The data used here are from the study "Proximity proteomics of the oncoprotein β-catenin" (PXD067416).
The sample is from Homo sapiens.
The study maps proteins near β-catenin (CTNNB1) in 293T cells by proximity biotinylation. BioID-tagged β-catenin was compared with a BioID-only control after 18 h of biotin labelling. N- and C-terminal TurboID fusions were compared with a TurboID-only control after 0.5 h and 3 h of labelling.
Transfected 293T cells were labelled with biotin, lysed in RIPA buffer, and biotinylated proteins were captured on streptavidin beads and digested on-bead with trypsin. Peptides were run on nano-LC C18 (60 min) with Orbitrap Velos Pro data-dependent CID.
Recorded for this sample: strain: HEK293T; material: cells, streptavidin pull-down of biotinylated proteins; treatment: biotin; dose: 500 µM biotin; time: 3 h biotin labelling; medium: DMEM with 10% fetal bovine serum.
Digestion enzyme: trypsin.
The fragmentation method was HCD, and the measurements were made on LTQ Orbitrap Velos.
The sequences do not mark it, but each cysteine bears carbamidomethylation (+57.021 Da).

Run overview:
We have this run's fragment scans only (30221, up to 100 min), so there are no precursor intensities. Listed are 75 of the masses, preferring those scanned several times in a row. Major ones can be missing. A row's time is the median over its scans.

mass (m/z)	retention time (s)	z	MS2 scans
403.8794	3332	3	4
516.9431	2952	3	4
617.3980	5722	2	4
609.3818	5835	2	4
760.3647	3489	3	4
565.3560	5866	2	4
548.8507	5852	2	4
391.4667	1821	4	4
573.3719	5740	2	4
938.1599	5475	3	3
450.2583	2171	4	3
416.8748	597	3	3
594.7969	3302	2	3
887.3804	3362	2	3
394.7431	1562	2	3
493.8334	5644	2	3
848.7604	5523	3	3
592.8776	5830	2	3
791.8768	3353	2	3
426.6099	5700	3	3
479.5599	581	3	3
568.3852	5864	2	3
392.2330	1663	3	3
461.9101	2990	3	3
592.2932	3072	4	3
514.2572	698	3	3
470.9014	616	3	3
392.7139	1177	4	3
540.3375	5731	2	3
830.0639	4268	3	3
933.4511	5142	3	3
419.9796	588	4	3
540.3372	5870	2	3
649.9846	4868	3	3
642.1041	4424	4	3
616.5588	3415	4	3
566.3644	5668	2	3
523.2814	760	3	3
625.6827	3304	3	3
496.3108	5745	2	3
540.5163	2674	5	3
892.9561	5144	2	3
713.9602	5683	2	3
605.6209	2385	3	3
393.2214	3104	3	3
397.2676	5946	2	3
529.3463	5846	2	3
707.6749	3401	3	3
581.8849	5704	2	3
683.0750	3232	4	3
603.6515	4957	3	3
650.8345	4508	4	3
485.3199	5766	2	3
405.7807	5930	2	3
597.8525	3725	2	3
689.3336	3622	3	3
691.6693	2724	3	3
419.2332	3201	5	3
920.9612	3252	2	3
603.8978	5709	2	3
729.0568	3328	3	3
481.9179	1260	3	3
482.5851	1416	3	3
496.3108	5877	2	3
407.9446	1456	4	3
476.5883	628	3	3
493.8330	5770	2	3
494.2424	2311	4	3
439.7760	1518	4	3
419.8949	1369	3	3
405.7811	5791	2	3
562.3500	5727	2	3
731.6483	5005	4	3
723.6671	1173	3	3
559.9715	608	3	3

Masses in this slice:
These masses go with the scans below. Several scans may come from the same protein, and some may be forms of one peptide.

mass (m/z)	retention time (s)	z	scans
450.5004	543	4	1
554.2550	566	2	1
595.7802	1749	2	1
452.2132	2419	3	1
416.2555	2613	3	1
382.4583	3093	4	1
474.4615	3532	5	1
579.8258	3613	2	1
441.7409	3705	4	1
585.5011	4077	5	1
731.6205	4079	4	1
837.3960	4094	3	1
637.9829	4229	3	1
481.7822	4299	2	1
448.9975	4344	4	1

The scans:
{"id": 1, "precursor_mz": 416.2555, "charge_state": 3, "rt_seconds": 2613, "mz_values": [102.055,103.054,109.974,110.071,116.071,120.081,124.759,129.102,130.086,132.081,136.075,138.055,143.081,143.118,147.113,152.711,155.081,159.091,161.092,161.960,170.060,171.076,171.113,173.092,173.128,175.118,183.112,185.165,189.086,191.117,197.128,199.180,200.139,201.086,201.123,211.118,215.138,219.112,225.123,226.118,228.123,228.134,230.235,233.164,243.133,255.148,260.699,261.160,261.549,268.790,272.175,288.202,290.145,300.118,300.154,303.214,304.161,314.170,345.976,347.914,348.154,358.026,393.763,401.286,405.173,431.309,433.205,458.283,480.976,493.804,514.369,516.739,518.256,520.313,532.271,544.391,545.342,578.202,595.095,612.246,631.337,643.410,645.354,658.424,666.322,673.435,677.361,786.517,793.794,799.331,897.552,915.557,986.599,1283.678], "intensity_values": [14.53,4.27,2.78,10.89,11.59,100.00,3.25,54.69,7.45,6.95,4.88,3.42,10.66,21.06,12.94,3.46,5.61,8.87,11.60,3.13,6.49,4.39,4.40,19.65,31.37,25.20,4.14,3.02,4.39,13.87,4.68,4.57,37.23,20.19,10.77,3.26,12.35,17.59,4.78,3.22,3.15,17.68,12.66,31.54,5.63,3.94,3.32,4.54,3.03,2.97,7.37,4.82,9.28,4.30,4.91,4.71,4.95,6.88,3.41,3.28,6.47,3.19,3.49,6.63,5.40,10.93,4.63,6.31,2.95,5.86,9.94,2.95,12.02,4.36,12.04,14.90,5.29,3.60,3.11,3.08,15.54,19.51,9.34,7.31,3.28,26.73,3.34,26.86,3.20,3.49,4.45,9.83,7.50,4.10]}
Best hit: LFAELEIKRK
Assignment confidence: confident, 99%
Marked peaks:
- y(1), 147.113
- y(2), 303.214
- y(3), 431.309
- y(4), 544.391
- y(5), 673.435
- y(6), 786.517
- y(6)++, 393.763
- y(7), 915.557
- y(7)++, 458.283
- y(8), 986.599
- y(8)++, 493.804
- b(2), 261.160
- y(1)-H2O, 129.102
- y(1)-NH3, 130.086
- y(7)-H2O, 897.552
- a(2), 233.164
- int. AEL, 314.170
- int. FAE, 348.154
- E immonium, 102.055
- F immonium, 120.081

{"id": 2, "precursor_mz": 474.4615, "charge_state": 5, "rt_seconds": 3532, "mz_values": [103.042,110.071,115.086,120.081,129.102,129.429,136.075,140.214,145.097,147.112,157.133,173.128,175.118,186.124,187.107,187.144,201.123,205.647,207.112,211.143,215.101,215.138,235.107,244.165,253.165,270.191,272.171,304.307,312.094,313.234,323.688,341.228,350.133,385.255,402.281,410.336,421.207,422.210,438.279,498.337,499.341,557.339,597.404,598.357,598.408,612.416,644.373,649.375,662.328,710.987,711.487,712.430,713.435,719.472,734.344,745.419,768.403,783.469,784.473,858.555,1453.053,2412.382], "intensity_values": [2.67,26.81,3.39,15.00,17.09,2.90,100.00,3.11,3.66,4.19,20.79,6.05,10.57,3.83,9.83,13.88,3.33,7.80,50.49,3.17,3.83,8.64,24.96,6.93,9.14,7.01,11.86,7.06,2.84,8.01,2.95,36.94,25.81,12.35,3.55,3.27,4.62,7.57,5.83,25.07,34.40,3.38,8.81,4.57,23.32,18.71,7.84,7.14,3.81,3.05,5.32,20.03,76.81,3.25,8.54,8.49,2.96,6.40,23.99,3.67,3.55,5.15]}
Best hit: LRAPPNATLEHFYLTSGKQPK
Assignment confidence: fairly confident, 90%
Marked peaks:
- y(1), 147.112
- y(2), 244.165
- y(5), 557.339
- y(6), 644.373
- y(7), 745.419
- b(2), 270.191
- b(3), 341.228
- b(4), 438.279
- b(6), 649.375
- y(1)-H2O, 129.102
- b(2)-NH3, 253.165
- a(3), 313.234
- H immonium, 110.071
- F immonium, 120.081
- Y immonium, 136.075
Apparently also in the isolation window: YADVIIPR, charge 2, m/z 473.77; its peaks: y(1) 175.118, b(2) 235.107, y(2) 272.171, b(3) 350.133, y(3) 385.255, y(4) 498.337, y(5) 597.404, y(6) 712.430, y(7) 783.469

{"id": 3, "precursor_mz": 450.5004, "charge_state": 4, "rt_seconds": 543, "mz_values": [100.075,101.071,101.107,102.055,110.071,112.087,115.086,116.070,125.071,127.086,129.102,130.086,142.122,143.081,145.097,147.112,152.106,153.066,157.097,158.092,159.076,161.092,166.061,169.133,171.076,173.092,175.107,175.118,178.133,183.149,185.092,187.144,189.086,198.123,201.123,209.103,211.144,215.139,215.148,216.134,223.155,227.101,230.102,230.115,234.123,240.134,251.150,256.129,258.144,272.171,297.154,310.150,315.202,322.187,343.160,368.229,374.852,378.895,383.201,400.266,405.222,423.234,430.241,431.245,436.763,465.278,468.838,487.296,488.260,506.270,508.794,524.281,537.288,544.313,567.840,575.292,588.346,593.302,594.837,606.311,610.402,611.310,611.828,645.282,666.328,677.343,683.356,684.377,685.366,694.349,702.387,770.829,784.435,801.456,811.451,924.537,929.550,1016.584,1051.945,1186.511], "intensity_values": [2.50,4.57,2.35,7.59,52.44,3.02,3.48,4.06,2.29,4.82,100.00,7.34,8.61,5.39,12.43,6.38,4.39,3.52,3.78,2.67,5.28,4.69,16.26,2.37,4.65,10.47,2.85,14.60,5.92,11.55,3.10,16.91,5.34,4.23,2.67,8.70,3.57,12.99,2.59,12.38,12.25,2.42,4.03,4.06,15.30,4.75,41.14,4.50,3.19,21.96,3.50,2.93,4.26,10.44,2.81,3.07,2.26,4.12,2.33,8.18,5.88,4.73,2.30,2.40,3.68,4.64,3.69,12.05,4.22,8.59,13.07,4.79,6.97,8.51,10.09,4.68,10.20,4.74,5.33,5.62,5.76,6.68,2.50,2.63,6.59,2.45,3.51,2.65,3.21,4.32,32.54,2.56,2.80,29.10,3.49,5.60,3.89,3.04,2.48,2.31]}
Best hit: LHATTSTASKVNTSKPR
Assignment confidence: confident, 99%
Marked peaks:
- y(1), 175.118
- y(2), 272.171
- y(3), 400.266
- y(4), 487.296
- y(5), 588.346
- y(6), 702.387
- y(7), 801.456
- y(8), 929.550
- y(8)++, 465.278
- y(9), 1016.584
- y(9)++, 508.794
- y(10)++, 544.313
- y(11)++, 594.837
- b(2), 251.150
- b(3), 322.187
- b(4), 423.234
- b(5), 524.281
- b(6), 611.310
- y(1)-NH3, 158.092
- y(6)-H2O, 684.377
- y(6)-NH3, 685.366
- y(7)-NH3, 784.435
- b(4)-H2O, 405.222
- b(5)-H2O, 506.270
- b(6)-H2O, 593.302
- b(6)-H2O++, 297.154
- b(7)-H2O, 694.349
- b(8)-H2O++, 383.201
- a(2), 223.155
- int. AT-CO, 145.097
- int. AS, 159.076
- int. TS-CO, 161.092
- int. TS-H2O, 171.076
- int. AT, 173.092
- int. TS, 189.086
- int. SK-H2O, 198.123
- int. HA, 209.103
- int. SK, 216.134
- int. HAT, 310.150
- int. SKV, 315.202
- K immonium, 101.107
- H immonium, 110.071
- R-NH3 immonium, 112.087

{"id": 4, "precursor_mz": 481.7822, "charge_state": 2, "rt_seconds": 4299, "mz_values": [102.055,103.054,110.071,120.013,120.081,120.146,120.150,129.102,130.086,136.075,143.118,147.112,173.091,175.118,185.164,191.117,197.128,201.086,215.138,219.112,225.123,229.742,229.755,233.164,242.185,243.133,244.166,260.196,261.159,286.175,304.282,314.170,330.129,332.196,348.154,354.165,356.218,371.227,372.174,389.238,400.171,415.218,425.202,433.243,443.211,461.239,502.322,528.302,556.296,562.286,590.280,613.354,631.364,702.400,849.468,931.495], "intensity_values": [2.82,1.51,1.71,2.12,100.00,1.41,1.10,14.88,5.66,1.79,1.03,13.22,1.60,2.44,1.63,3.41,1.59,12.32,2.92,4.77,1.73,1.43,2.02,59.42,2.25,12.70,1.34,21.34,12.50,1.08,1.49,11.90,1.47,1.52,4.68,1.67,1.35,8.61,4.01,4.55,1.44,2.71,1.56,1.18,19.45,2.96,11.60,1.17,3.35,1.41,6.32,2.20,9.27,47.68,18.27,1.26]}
Relative to scan 1, the neutral mass is about 284.19 Da lighter. Recurring here: scan 1's b(2) and y(1). Shifted by that mass: that scan's y(4) to 260.196 (y(2) here), y(5) to 389.238 (y(3) here), y(6) to 502.322 (y(4) here), y(7) to 631.364 (y(5) here), y(8) to 702.400 (y(6) here).
Best hit: LFAELEIK
Assignment confidence: confident, 99%
Marked peaks:
- y(1), 147.112
- y(2), 260.196
- y(3), 389.238
- y(4), 502.322
- y(5), 631.364
- y(6), 702.400
- y(7), 849.468
- b(2), 261.159
- b(3), 332.196
- b(4), 461.239
- y(1)-H2O, 129.102
- y(1)-NH3, 130.086
- y(2)-H2O, 242.185
- y(3)-H2O, 371.227
- y(5)-H2O, 613.354
- a(2), 233.164
- a(4), 433.243
- int. AE-CO, 173.091
- int. FA-CO, 191.117
- int. AE, 201.086
- int. EL-CO, 215.138
- int. FA, 219.112
- int. EL-H2O, 225.123
- int. EL, 243.133
- int. AEL, 314.170
- int. FAE, 348.154
- int. ELE-H2O, 354.165
- int. LEI, 356.218
- int. ELE, 372.174
- int. AELE, 443.211
- E immonium, 102.055
- F immonium, 120.081

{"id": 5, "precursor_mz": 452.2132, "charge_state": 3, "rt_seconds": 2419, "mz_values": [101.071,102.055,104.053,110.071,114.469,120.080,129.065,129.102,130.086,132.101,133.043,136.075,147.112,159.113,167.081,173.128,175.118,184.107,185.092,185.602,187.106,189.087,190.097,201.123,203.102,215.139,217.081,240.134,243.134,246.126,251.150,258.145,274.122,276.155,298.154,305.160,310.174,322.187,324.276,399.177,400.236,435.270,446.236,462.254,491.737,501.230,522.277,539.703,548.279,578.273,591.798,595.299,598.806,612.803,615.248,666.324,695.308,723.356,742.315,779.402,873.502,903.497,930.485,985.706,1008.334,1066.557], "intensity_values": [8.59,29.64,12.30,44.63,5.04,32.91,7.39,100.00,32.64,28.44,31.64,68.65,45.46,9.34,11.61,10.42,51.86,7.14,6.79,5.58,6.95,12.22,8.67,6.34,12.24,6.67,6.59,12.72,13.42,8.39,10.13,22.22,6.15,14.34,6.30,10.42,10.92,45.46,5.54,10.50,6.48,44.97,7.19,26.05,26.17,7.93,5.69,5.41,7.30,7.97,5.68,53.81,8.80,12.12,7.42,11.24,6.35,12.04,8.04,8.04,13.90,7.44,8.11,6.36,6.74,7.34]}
Best hit: QMKEDGACLFR
Assignment confidence: confident, 99%
Marked peaks:
- y(1), 175.118
- y(2), 322.187
- y(3), 435.270
- y(4), 595.299
- y(4)++, 298.154
- y(6), 723.356
- y(2)-NH3, 305.160
- y(4)-NH3, 578.273
- b(5)-NH3, 615.248
- b(7)-H2O, 742.315
- a(1), 101.071
- E immonium, 102.055
- M immonium, 104.053
- F immonium, 120.080
- C(cam) immonium, 133.043

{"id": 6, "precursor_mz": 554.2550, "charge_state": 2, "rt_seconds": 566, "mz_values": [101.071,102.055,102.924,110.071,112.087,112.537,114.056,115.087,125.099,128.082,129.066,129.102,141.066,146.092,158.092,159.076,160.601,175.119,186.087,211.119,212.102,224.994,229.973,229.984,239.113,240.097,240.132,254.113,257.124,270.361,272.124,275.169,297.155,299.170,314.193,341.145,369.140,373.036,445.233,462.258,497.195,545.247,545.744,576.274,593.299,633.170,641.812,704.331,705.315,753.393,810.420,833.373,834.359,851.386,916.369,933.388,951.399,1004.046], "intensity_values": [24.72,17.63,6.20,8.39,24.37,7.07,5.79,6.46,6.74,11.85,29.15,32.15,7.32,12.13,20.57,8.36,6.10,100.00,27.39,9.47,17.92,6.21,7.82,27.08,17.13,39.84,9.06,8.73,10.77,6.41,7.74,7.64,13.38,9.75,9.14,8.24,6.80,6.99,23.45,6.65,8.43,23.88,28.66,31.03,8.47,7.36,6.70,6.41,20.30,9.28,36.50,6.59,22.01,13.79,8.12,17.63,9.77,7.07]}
Best hit: QQEEMMRR
Assignment confidence: confident, 98%
Marked peaks:
- y(1), 175.119
- y(3), 462.258
- y(4), 593.299
- y(4)++, 297.155
- y(6), 851.386
- b(2), 257.124
- b(7), 933.388
- y(1)-NH3, 158.092
- y(2)-NH3, 314.193
- y(3)-NH3, 445.233
- y(4)-NH3, 576.274
- y(5)-H2O, 704.331
- y(5)-NH3, 705.315
- y(6)-H2O, 833.373
- y(6)-NH3, 834.359
- b(2)-H2O, 239.113
- b(2)-NH3, 240.097
- b(3)-NH3, 369.140
- b(4)-H2O, 497.195
- b(7)-NH3, 916.369
- a(1), 101.071
- parent-H2O++, 545.247
- parent-NH3++, 545.744
- E immonium, 102.055
- R-NH3 immonium, 112.087

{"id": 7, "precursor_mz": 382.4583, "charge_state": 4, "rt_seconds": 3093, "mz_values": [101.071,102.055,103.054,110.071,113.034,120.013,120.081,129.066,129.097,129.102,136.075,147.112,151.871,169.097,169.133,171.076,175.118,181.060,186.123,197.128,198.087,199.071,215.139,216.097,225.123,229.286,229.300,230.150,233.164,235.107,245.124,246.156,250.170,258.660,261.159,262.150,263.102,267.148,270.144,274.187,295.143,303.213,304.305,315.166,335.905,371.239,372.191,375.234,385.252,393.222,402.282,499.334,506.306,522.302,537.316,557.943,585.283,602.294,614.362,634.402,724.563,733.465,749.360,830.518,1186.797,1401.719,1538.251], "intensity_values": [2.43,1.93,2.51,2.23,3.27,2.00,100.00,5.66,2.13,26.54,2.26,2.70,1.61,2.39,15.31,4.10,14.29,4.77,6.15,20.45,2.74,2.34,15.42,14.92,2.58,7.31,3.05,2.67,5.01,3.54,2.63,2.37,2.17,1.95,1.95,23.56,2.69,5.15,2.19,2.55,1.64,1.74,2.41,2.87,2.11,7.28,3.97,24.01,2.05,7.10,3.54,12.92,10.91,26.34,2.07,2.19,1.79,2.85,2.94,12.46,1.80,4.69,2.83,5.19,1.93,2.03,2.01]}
Best hit: QNTKFFFDPVRK
Assignment confidence: fairly confident, 90%
Marked peaks:
- y(1), 147.112
- y(2), 303.213
- y(3), 402.282
- y(4), 499.334
- y(4)++, 250.170
- y(5), 614.362
- y(1)-H2O, 129.102
- y(3)-NH3, 385.252
- b(5)-NH3, 602.294
- b(6)-NH3, 749.360
- a(1), 101.071
- F immonium, 120.081

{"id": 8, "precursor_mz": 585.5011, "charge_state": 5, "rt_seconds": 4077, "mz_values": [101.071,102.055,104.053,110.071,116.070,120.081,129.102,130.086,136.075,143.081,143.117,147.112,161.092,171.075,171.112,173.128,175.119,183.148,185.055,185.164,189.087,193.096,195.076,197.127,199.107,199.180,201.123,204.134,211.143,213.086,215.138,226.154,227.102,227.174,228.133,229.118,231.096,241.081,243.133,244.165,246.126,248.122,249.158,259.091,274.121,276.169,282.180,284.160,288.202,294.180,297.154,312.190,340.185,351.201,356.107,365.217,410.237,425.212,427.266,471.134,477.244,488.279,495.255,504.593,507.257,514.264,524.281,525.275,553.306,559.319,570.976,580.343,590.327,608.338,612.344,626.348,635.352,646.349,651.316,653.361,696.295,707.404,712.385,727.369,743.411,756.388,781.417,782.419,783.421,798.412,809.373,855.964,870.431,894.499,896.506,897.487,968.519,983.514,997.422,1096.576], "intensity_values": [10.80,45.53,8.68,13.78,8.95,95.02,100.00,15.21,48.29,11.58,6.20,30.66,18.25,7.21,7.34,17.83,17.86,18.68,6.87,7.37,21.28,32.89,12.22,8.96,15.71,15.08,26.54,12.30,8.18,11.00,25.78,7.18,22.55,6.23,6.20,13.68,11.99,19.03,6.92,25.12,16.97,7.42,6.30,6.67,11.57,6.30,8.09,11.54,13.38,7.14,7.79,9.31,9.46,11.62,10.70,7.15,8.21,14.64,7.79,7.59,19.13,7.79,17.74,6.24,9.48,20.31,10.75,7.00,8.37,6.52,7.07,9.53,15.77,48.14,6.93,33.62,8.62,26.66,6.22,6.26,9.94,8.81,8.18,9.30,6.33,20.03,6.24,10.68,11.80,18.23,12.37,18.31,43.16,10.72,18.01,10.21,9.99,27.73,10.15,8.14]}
Best hit: EGKPTIVEEDDPELFKQAVYKQTMK
Assignment confidence: fairly confident, 90%
Marked peaks:
- y(1), 147.112
- y(4), 507.257
- y(5), 635.352
- y(6), 798.412
- y(7), 897.487
- y(8), 968.519
- y(9), 1096.576
- y(14)++, 855.964
- y(14)+++, 570.976
- y(22)+++, 870.431
- b(6), 626.348
- y(1)-H2O, 129.102
- y(1)-NH3, 130.086
- b(3)-H2O, 297.154
- b(5)-H2O, 495.255
- b(6)-H2O, 608.338
- b(7)-H2O, 707.404
- a(1), 102.055
- int. PTI-H2O, 294.180
- int. PTI, 312.190
- int. PEL, 340.185
- int. KQAV, 427.266
- Q immonium, 101.071
- M immonium, 104.053
- F immonium, 120.081
- Y immonium, 136.075

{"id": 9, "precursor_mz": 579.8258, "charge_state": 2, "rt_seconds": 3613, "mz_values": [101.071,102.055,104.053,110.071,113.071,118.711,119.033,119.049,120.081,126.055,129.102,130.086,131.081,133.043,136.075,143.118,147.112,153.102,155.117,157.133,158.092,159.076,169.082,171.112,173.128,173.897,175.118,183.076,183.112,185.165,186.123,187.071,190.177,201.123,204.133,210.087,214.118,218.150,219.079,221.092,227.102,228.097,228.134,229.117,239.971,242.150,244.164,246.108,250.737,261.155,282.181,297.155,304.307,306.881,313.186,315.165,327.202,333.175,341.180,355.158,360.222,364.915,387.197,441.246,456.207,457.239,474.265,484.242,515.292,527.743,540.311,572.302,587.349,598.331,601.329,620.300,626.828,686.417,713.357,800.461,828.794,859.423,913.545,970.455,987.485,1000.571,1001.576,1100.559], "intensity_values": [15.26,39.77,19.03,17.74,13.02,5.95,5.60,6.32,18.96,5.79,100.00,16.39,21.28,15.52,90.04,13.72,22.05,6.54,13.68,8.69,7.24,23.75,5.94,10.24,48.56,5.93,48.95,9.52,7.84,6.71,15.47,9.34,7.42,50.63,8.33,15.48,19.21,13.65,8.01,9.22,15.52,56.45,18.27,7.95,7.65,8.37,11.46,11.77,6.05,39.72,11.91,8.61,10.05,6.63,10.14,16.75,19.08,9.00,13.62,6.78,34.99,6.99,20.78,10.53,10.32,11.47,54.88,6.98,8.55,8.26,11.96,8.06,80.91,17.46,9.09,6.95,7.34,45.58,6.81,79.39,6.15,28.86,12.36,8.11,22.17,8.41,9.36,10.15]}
Best hit: ASSLNVLNVGGK
Assignment confidence: confident, 99%
Marked peaks:
- y(1), 147.112
- y(2), 204.133
- y(3), 261.155
- y(4), 360.222
- y(5), 474.265
- y(6), 587.349
- y(7), 686.417
- y(8), 800.461
- y(9), 913.545
- y(10), 1000.571
- b(2), 159.076
- b(3), 246.108
- b(6), 572.302
- y(1)-H2O, 129.102
- y(1)-NH3, 130.086
- y(2)-H2O, 186.123
- y(5)-NH3, 457.239
- b(3)-H2O, 228.097
- b(4)-H2O, 341.180
- b(5)-NH3, 456.207
- a(2), 131.081
- int. VGG, 214.118
- int. SLN-H2O, 297.155
- int. SLN, 315.165
- int. LNV, 327.202
- int. NVLN, 441.246
- y(10) 13C, 1001.576
Apparently also in the isolation window: YGISSMIQSQEKPDR, charge 3, m/z 580.29; its peaks: y(1) 175.118, b(2) 221.092, y(3) 387.197, y(4) 515.292, y(7) 859.423, y(8) 987.485, y(9) 1100.559

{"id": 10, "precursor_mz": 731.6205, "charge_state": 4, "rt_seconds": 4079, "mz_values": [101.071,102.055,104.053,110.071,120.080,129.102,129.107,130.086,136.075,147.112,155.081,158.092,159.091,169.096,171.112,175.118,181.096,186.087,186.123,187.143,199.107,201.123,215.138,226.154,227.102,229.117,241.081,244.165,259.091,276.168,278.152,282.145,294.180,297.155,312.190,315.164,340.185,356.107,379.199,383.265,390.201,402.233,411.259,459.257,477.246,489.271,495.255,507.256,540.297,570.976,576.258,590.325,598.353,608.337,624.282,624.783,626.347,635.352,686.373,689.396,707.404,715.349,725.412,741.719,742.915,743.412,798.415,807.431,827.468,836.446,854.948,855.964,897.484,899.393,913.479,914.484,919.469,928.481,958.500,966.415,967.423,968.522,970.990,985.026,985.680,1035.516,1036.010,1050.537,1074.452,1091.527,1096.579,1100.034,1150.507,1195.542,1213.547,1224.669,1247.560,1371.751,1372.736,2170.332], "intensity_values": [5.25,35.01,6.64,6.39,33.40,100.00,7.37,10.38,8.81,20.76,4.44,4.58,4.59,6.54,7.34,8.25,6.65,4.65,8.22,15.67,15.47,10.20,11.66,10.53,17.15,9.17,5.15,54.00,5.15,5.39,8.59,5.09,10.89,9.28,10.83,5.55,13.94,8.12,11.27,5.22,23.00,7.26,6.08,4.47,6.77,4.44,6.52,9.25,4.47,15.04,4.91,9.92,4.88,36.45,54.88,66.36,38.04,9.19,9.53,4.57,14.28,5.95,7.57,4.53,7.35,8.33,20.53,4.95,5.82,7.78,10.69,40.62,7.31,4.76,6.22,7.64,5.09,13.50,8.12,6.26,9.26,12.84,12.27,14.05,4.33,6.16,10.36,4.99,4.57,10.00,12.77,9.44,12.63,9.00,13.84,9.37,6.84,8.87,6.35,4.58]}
The same neutral mass as scan 8, at another charge and at about the same time. Recurring here: that scan's y(4), y(5), y(6), y(7), y(8), y(9), y(14)++ and y(14)+++.
Best hit: EGKPTIVEEDDPELFKQAVYKQTMK
Assignment confidence: confident, 99%
Marked peaks:
- y(1), 147.112
- y(2), 278.152
- y(3), 379.199
- y(4), 507.256
- y(5), 635.352
- y(6), 798.415
- y(7), 897.484
- y(8), 968.522
- y(9), 1096.579
- y(10), 1224.669
- y(11), 1371.751
- y(11)++, 686.373
- y(12)++, 742.915
- y(13)++, 807.431
- y(14)++, 855.964
- y(14)+++, 570.976
- y(15)++, 913.479
- y(16)++, 970.990
- y(17)++, 1035.516
- y(18)++, 1100.034
- b(3), 315.164
- b(6), 626.347
- b(7), 725.412
- b(11), 1213.547
- y(1)-H2O, 129.102
- y(1)-NH3, 130.086
- y(3)-H2O++, 181.096
- y(18)-NH3++, 1091.527
- b(3)-H2O, 297.155
- b(5)-H2O, 495.255
- b(6)-H2O, 608.337
- b(7)-H2O, 707.404
- b(8)-H2O, 836.446
- b(11)-H2O, 1195.542
- a(1), 102.055
- a(6), 598.353
- int. AV, 171.112
- int. GK, 186.123
- int. TI-CO, 187.143
- int. PT, 199.107
- int. VE-CO, 201.123
- int. TI, 215.138
- int. KP, 226.154
- int. PE, 227.102
- int. VE, 229.117
- int. EE-H2O, 241.081
- int. EE, 259.091
- int. FK, 276.168
- int. PTI-H2O, 294.180
- int. PTI, 312.190
- int. PEL, 340.185
- int. ELF, 390.201
- int. PTIV, 411.259
- int. PTIVE, 540.297
- Q immonium, 101.071
- M immonium, 104.053
- F immonium, 120.080
- Y immonium, 136.075
- y(12)++ 13C, 743.412
- y(17)++ 13C, 1036.010

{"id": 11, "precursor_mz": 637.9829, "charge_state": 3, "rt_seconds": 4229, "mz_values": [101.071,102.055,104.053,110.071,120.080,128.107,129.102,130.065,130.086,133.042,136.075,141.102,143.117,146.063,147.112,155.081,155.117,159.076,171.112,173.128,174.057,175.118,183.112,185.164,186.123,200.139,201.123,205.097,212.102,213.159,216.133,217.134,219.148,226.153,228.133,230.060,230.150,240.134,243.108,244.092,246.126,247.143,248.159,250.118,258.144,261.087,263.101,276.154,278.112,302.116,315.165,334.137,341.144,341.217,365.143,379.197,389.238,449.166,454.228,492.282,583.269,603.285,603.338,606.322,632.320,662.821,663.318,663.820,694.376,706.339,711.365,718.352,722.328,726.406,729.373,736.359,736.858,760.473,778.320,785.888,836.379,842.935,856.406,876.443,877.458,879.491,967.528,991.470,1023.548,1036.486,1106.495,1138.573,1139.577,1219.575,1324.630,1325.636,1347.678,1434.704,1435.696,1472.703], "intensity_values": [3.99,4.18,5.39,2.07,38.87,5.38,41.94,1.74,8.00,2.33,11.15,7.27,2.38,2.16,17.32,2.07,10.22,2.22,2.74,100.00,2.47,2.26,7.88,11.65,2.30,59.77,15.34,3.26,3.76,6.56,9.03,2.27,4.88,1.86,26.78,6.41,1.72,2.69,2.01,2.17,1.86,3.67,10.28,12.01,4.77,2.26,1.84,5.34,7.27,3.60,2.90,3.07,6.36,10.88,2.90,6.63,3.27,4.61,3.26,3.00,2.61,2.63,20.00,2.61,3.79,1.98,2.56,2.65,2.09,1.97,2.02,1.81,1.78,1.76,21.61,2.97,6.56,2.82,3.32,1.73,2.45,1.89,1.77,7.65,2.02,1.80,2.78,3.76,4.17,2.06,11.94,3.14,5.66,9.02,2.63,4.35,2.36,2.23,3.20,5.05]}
Best hit: SINYSKIDDFPNELEK
Assignment confidence: confident, 99%
Marked peaks:
- y(1), 147.112
- y(2), 276.154
- y(3), 389.238
- y(5), 632.320
- y(6), 729.373
- y(7), 876.443
- y(8), 991.470
- y(9), 1106.495
- y(10), 1219.575
- y(11), 1347.678
- y(12), 1434.704
- y(14)++, 856.406
- b(2), 201.123
- b(3), 315.165
- b(9), 1036.486
- y(1)-H2O, 129.102
- y(1)-NH3, 130.086
- y(2)-H2O, 258.144
- y(6)-H2O, 711.365
- b(2)-H2O, 183.112
- a(2), 173.128
- int. PNE, 341.144
- int. NYS, 365.143
- int. PNEL, 454.228
- int. PNELE, 583.269
- E immonium, 102.055
- F immonium, 120.080
- Y immonium, 136.075
- y(12) 13C, 1435.696
Apparently also in the isolation window: NILVFGEDGSGKTTLMTK, charge 3, m/z 637.67; its peaks: b(2) 228.133, y(2) 248.159, b(3) 341.217, y(3) 379.197, y(4) 492.282, y(6) 694.376, y(8) 879.491, y(10) 1023.548, y(11) 1138.573, y(13) 1324.630

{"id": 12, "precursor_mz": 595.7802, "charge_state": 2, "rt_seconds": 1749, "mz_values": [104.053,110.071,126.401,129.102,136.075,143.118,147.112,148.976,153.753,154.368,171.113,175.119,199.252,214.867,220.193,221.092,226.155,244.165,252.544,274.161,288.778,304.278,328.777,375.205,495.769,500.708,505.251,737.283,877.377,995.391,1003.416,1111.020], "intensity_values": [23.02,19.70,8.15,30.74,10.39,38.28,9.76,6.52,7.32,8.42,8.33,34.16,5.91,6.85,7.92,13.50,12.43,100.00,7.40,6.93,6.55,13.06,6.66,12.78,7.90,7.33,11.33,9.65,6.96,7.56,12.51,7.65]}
Best hit: unassigned

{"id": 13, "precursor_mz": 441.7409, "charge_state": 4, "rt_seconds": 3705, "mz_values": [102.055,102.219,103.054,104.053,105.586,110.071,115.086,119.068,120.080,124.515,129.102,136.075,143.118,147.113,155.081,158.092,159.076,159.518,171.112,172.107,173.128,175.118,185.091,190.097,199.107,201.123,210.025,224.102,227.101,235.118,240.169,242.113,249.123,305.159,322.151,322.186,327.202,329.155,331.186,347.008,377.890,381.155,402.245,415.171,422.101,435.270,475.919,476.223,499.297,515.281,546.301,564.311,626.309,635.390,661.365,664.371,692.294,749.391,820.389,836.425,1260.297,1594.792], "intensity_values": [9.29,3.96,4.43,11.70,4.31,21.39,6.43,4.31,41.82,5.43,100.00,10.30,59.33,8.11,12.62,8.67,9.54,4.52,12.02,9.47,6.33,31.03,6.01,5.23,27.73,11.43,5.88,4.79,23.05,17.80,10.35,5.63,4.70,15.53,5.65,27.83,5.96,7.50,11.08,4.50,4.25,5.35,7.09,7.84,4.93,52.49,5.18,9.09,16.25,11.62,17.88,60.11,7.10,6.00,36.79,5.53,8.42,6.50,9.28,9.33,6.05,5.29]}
Best hit: GIKSEPHSPGIPEIFR
Assignment confidence: confident, 99%
Marked peaks:
- y(1), 175.118
- y(2), 322.186
- y(3), 435.270
- y(4), 564.311
- y(5), 661.365
- y(5)++, 331.186
- b(2), 171.112
- b(5), 515.281
- b(7), 749.391
- b(8), 836.425
- y(1)-NH3, 158.092
- y(2)-NH3, 305.159
- y(4)-H2O, 546.301
- a(2), 143.118
- int. PG, 155.081
- int. SP, 185.091
- int. EP-CO, 199.107
- int. SPG-H2O, 224.102
- int. EP, 227.101
- int. PH, 235.118
- int. SPG, 242.113
- int. PHS, 322.151
- int. PHSPG, 476.223
- E immonium, 102.055
- H immonium, 110.071
- F immonium, 120.080

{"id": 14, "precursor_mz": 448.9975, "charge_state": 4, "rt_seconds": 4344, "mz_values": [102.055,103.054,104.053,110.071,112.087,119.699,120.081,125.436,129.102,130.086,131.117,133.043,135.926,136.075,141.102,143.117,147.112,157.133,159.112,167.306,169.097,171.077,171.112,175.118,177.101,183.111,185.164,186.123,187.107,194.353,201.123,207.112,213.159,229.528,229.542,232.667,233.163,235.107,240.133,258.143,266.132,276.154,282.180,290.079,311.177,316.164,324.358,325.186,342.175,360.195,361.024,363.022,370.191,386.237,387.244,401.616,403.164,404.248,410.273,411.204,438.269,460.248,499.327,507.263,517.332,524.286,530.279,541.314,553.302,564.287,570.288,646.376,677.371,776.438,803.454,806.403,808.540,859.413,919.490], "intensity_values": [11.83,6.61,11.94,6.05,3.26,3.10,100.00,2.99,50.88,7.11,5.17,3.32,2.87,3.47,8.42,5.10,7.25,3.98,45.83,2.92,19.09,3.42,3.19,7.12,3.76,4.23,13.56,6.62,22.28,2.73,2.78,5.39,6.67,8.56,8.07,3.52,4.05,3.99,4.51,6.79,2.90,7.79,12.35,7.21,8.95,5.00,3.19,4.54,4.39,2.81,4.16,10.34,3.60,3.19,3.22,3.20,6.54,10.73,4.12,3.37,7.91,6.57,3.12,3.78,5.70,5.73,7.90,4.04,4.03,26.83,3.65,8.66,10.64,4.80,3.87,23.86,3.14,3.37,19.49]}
Best hit: MKPALFSVLCEIKEK
Assignment confidence: confident, 99%
Marked peaks:
- y(1), 147.112
- y(2), 276.154
- y(3), 404.248
- y(4), 517.332
- y(5), 646.376
- y(6), 806.403
- y(7), 919.490
- y(7)++, 460.248
- y(9)++, 553.302
- b(5), 541.314
- y(1)-H2O, 129.102
- y(1)-NH3, 130.086
- y(2)-H2O, 258.143
- y(3)-H2O, 386.237
- y(4)-H2O, 499.327
- b(4)-NH3, 411.204
- b(5)-NH3, 524.286
- int. PAL, 282.180
- int. LCE, 403.164
- int. KPAL, 410.273
- E immonium, 102.055
- M immonium, 104.053
- F immonium, 120.081
- C(cam) immonium, 133.043

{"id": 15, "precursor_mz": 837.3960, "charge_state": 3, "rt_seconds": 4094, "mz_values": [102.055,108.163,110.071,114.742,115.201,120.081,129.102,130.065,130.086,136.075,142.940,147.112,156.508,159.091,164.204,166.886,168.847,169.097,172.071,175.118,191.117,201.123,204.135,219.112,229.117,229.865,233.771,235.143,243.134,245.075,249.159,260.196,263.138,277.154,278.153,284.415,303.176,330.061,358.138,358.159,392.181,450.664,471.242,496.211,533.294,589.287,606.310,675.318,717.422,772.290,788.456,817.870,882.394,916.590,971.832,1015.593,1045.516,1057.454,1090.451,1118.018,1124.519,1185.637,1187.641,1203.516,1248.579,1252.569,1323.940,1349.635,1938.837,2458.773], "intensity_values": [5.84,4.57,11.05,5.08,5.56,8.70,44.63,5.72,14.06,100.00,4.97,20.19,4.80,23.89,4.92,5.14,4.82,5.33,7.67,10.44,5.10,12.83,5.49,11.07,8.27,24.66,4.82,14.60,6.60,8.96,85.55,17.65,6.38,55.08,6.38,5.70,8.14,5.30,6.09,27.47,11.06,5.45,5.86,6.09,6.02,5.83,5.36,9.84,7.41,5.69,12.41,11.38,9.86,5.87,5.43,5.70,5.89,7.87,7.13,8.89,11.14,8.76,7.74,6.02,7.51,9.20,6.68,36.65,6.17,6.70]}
Best hit: LYLDELEGGGNPGASCKDTSGEIK
Assignment confidence: fairly confident, 90%
Marked peaks:
- y(1), 147.112
- y(2), 260.196
- y(5), 533.294
- y(10), 1124.519
- y(12), 1252.569
- y(13), 1349.635
- y(13)++, 675.318
- y(17)++, 817.870
- y(18)++, 882.394
- b(2), 277.154
- y(1)-H2O, 129.102
- y(1)-NH3, 130.086
- a(2), 249.159
- int. GN, 172.071
- int. LD-CO, 201.123
- int. LD, 229.117
- int. EL, 243.134
- int. DE, 245.075
- int. LDE, 358.159
- int. YLD, 392.181
- int. LDEL, 471.242
- E immonium, 102.055
- Y immonium, 136.075

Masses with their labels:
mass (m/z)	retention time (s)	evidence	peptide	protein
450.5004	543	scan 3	LHATTSTASKVNTSKPR	ZNF280C
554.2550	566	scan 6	QQEEMMRR	NONO
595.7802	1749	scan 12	not assigned	-
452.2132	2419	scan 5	QMKEDGACLFR	OTUD5
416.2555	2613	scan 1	LFAELEIKRK	DNAJC8
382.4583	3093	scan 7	QNTKFFFDPVRK	HELLS
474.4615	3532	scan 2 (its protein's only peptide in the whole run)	LRAPPNATLEHFYLTSGKQPK	CERS2 (rests on one peptide)
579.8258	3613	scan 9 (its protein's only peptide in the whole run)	ASSLNVLNVGGK	KLC1 (or a close relative) (rests on one peptide)
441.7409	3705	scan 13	GIKSEPHSPGIPEIFR	ZNF280C
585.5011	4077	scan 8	EGKPTIVEEDDPELFKQAVYKQTMK	DNAJC8
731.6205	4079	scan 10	EGKPTIVEEDDPELFKQAVYKQTMK	DNAJC8
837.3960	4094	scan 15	LYLDELEGGGNPGASCKDTSGEIK	GOPC
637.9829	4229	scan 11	SINYSKIDDFPNELEK	HELLS
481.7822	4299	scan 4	LFAELEIK	DNAJC8
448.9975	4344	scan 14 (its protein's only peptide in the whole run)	MKPALFSVLCEIKEK	PBX2 (or a close relative) (rests on one peptide)

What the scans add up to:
- Scans 1, 4, 8 and 10: 3 peptides of DnaJ homolog subfamily C member 8 (DNAJC8, O75937). These scans cover residues 144-178 of its 253 residues.
- Scans 3 and 13: 2 peptides of Zinc finger protein 280C (ZNF280C, Q8ND82). These scans cover residues 73-88 and 565-581 of its 737 residues.
- Scans 7 and 11: 2 peptides of Lymphoid-specific helicase (HELLS, Q9NRZ9). These scans cover residues 193-204 and 515-530 of its 838 residues.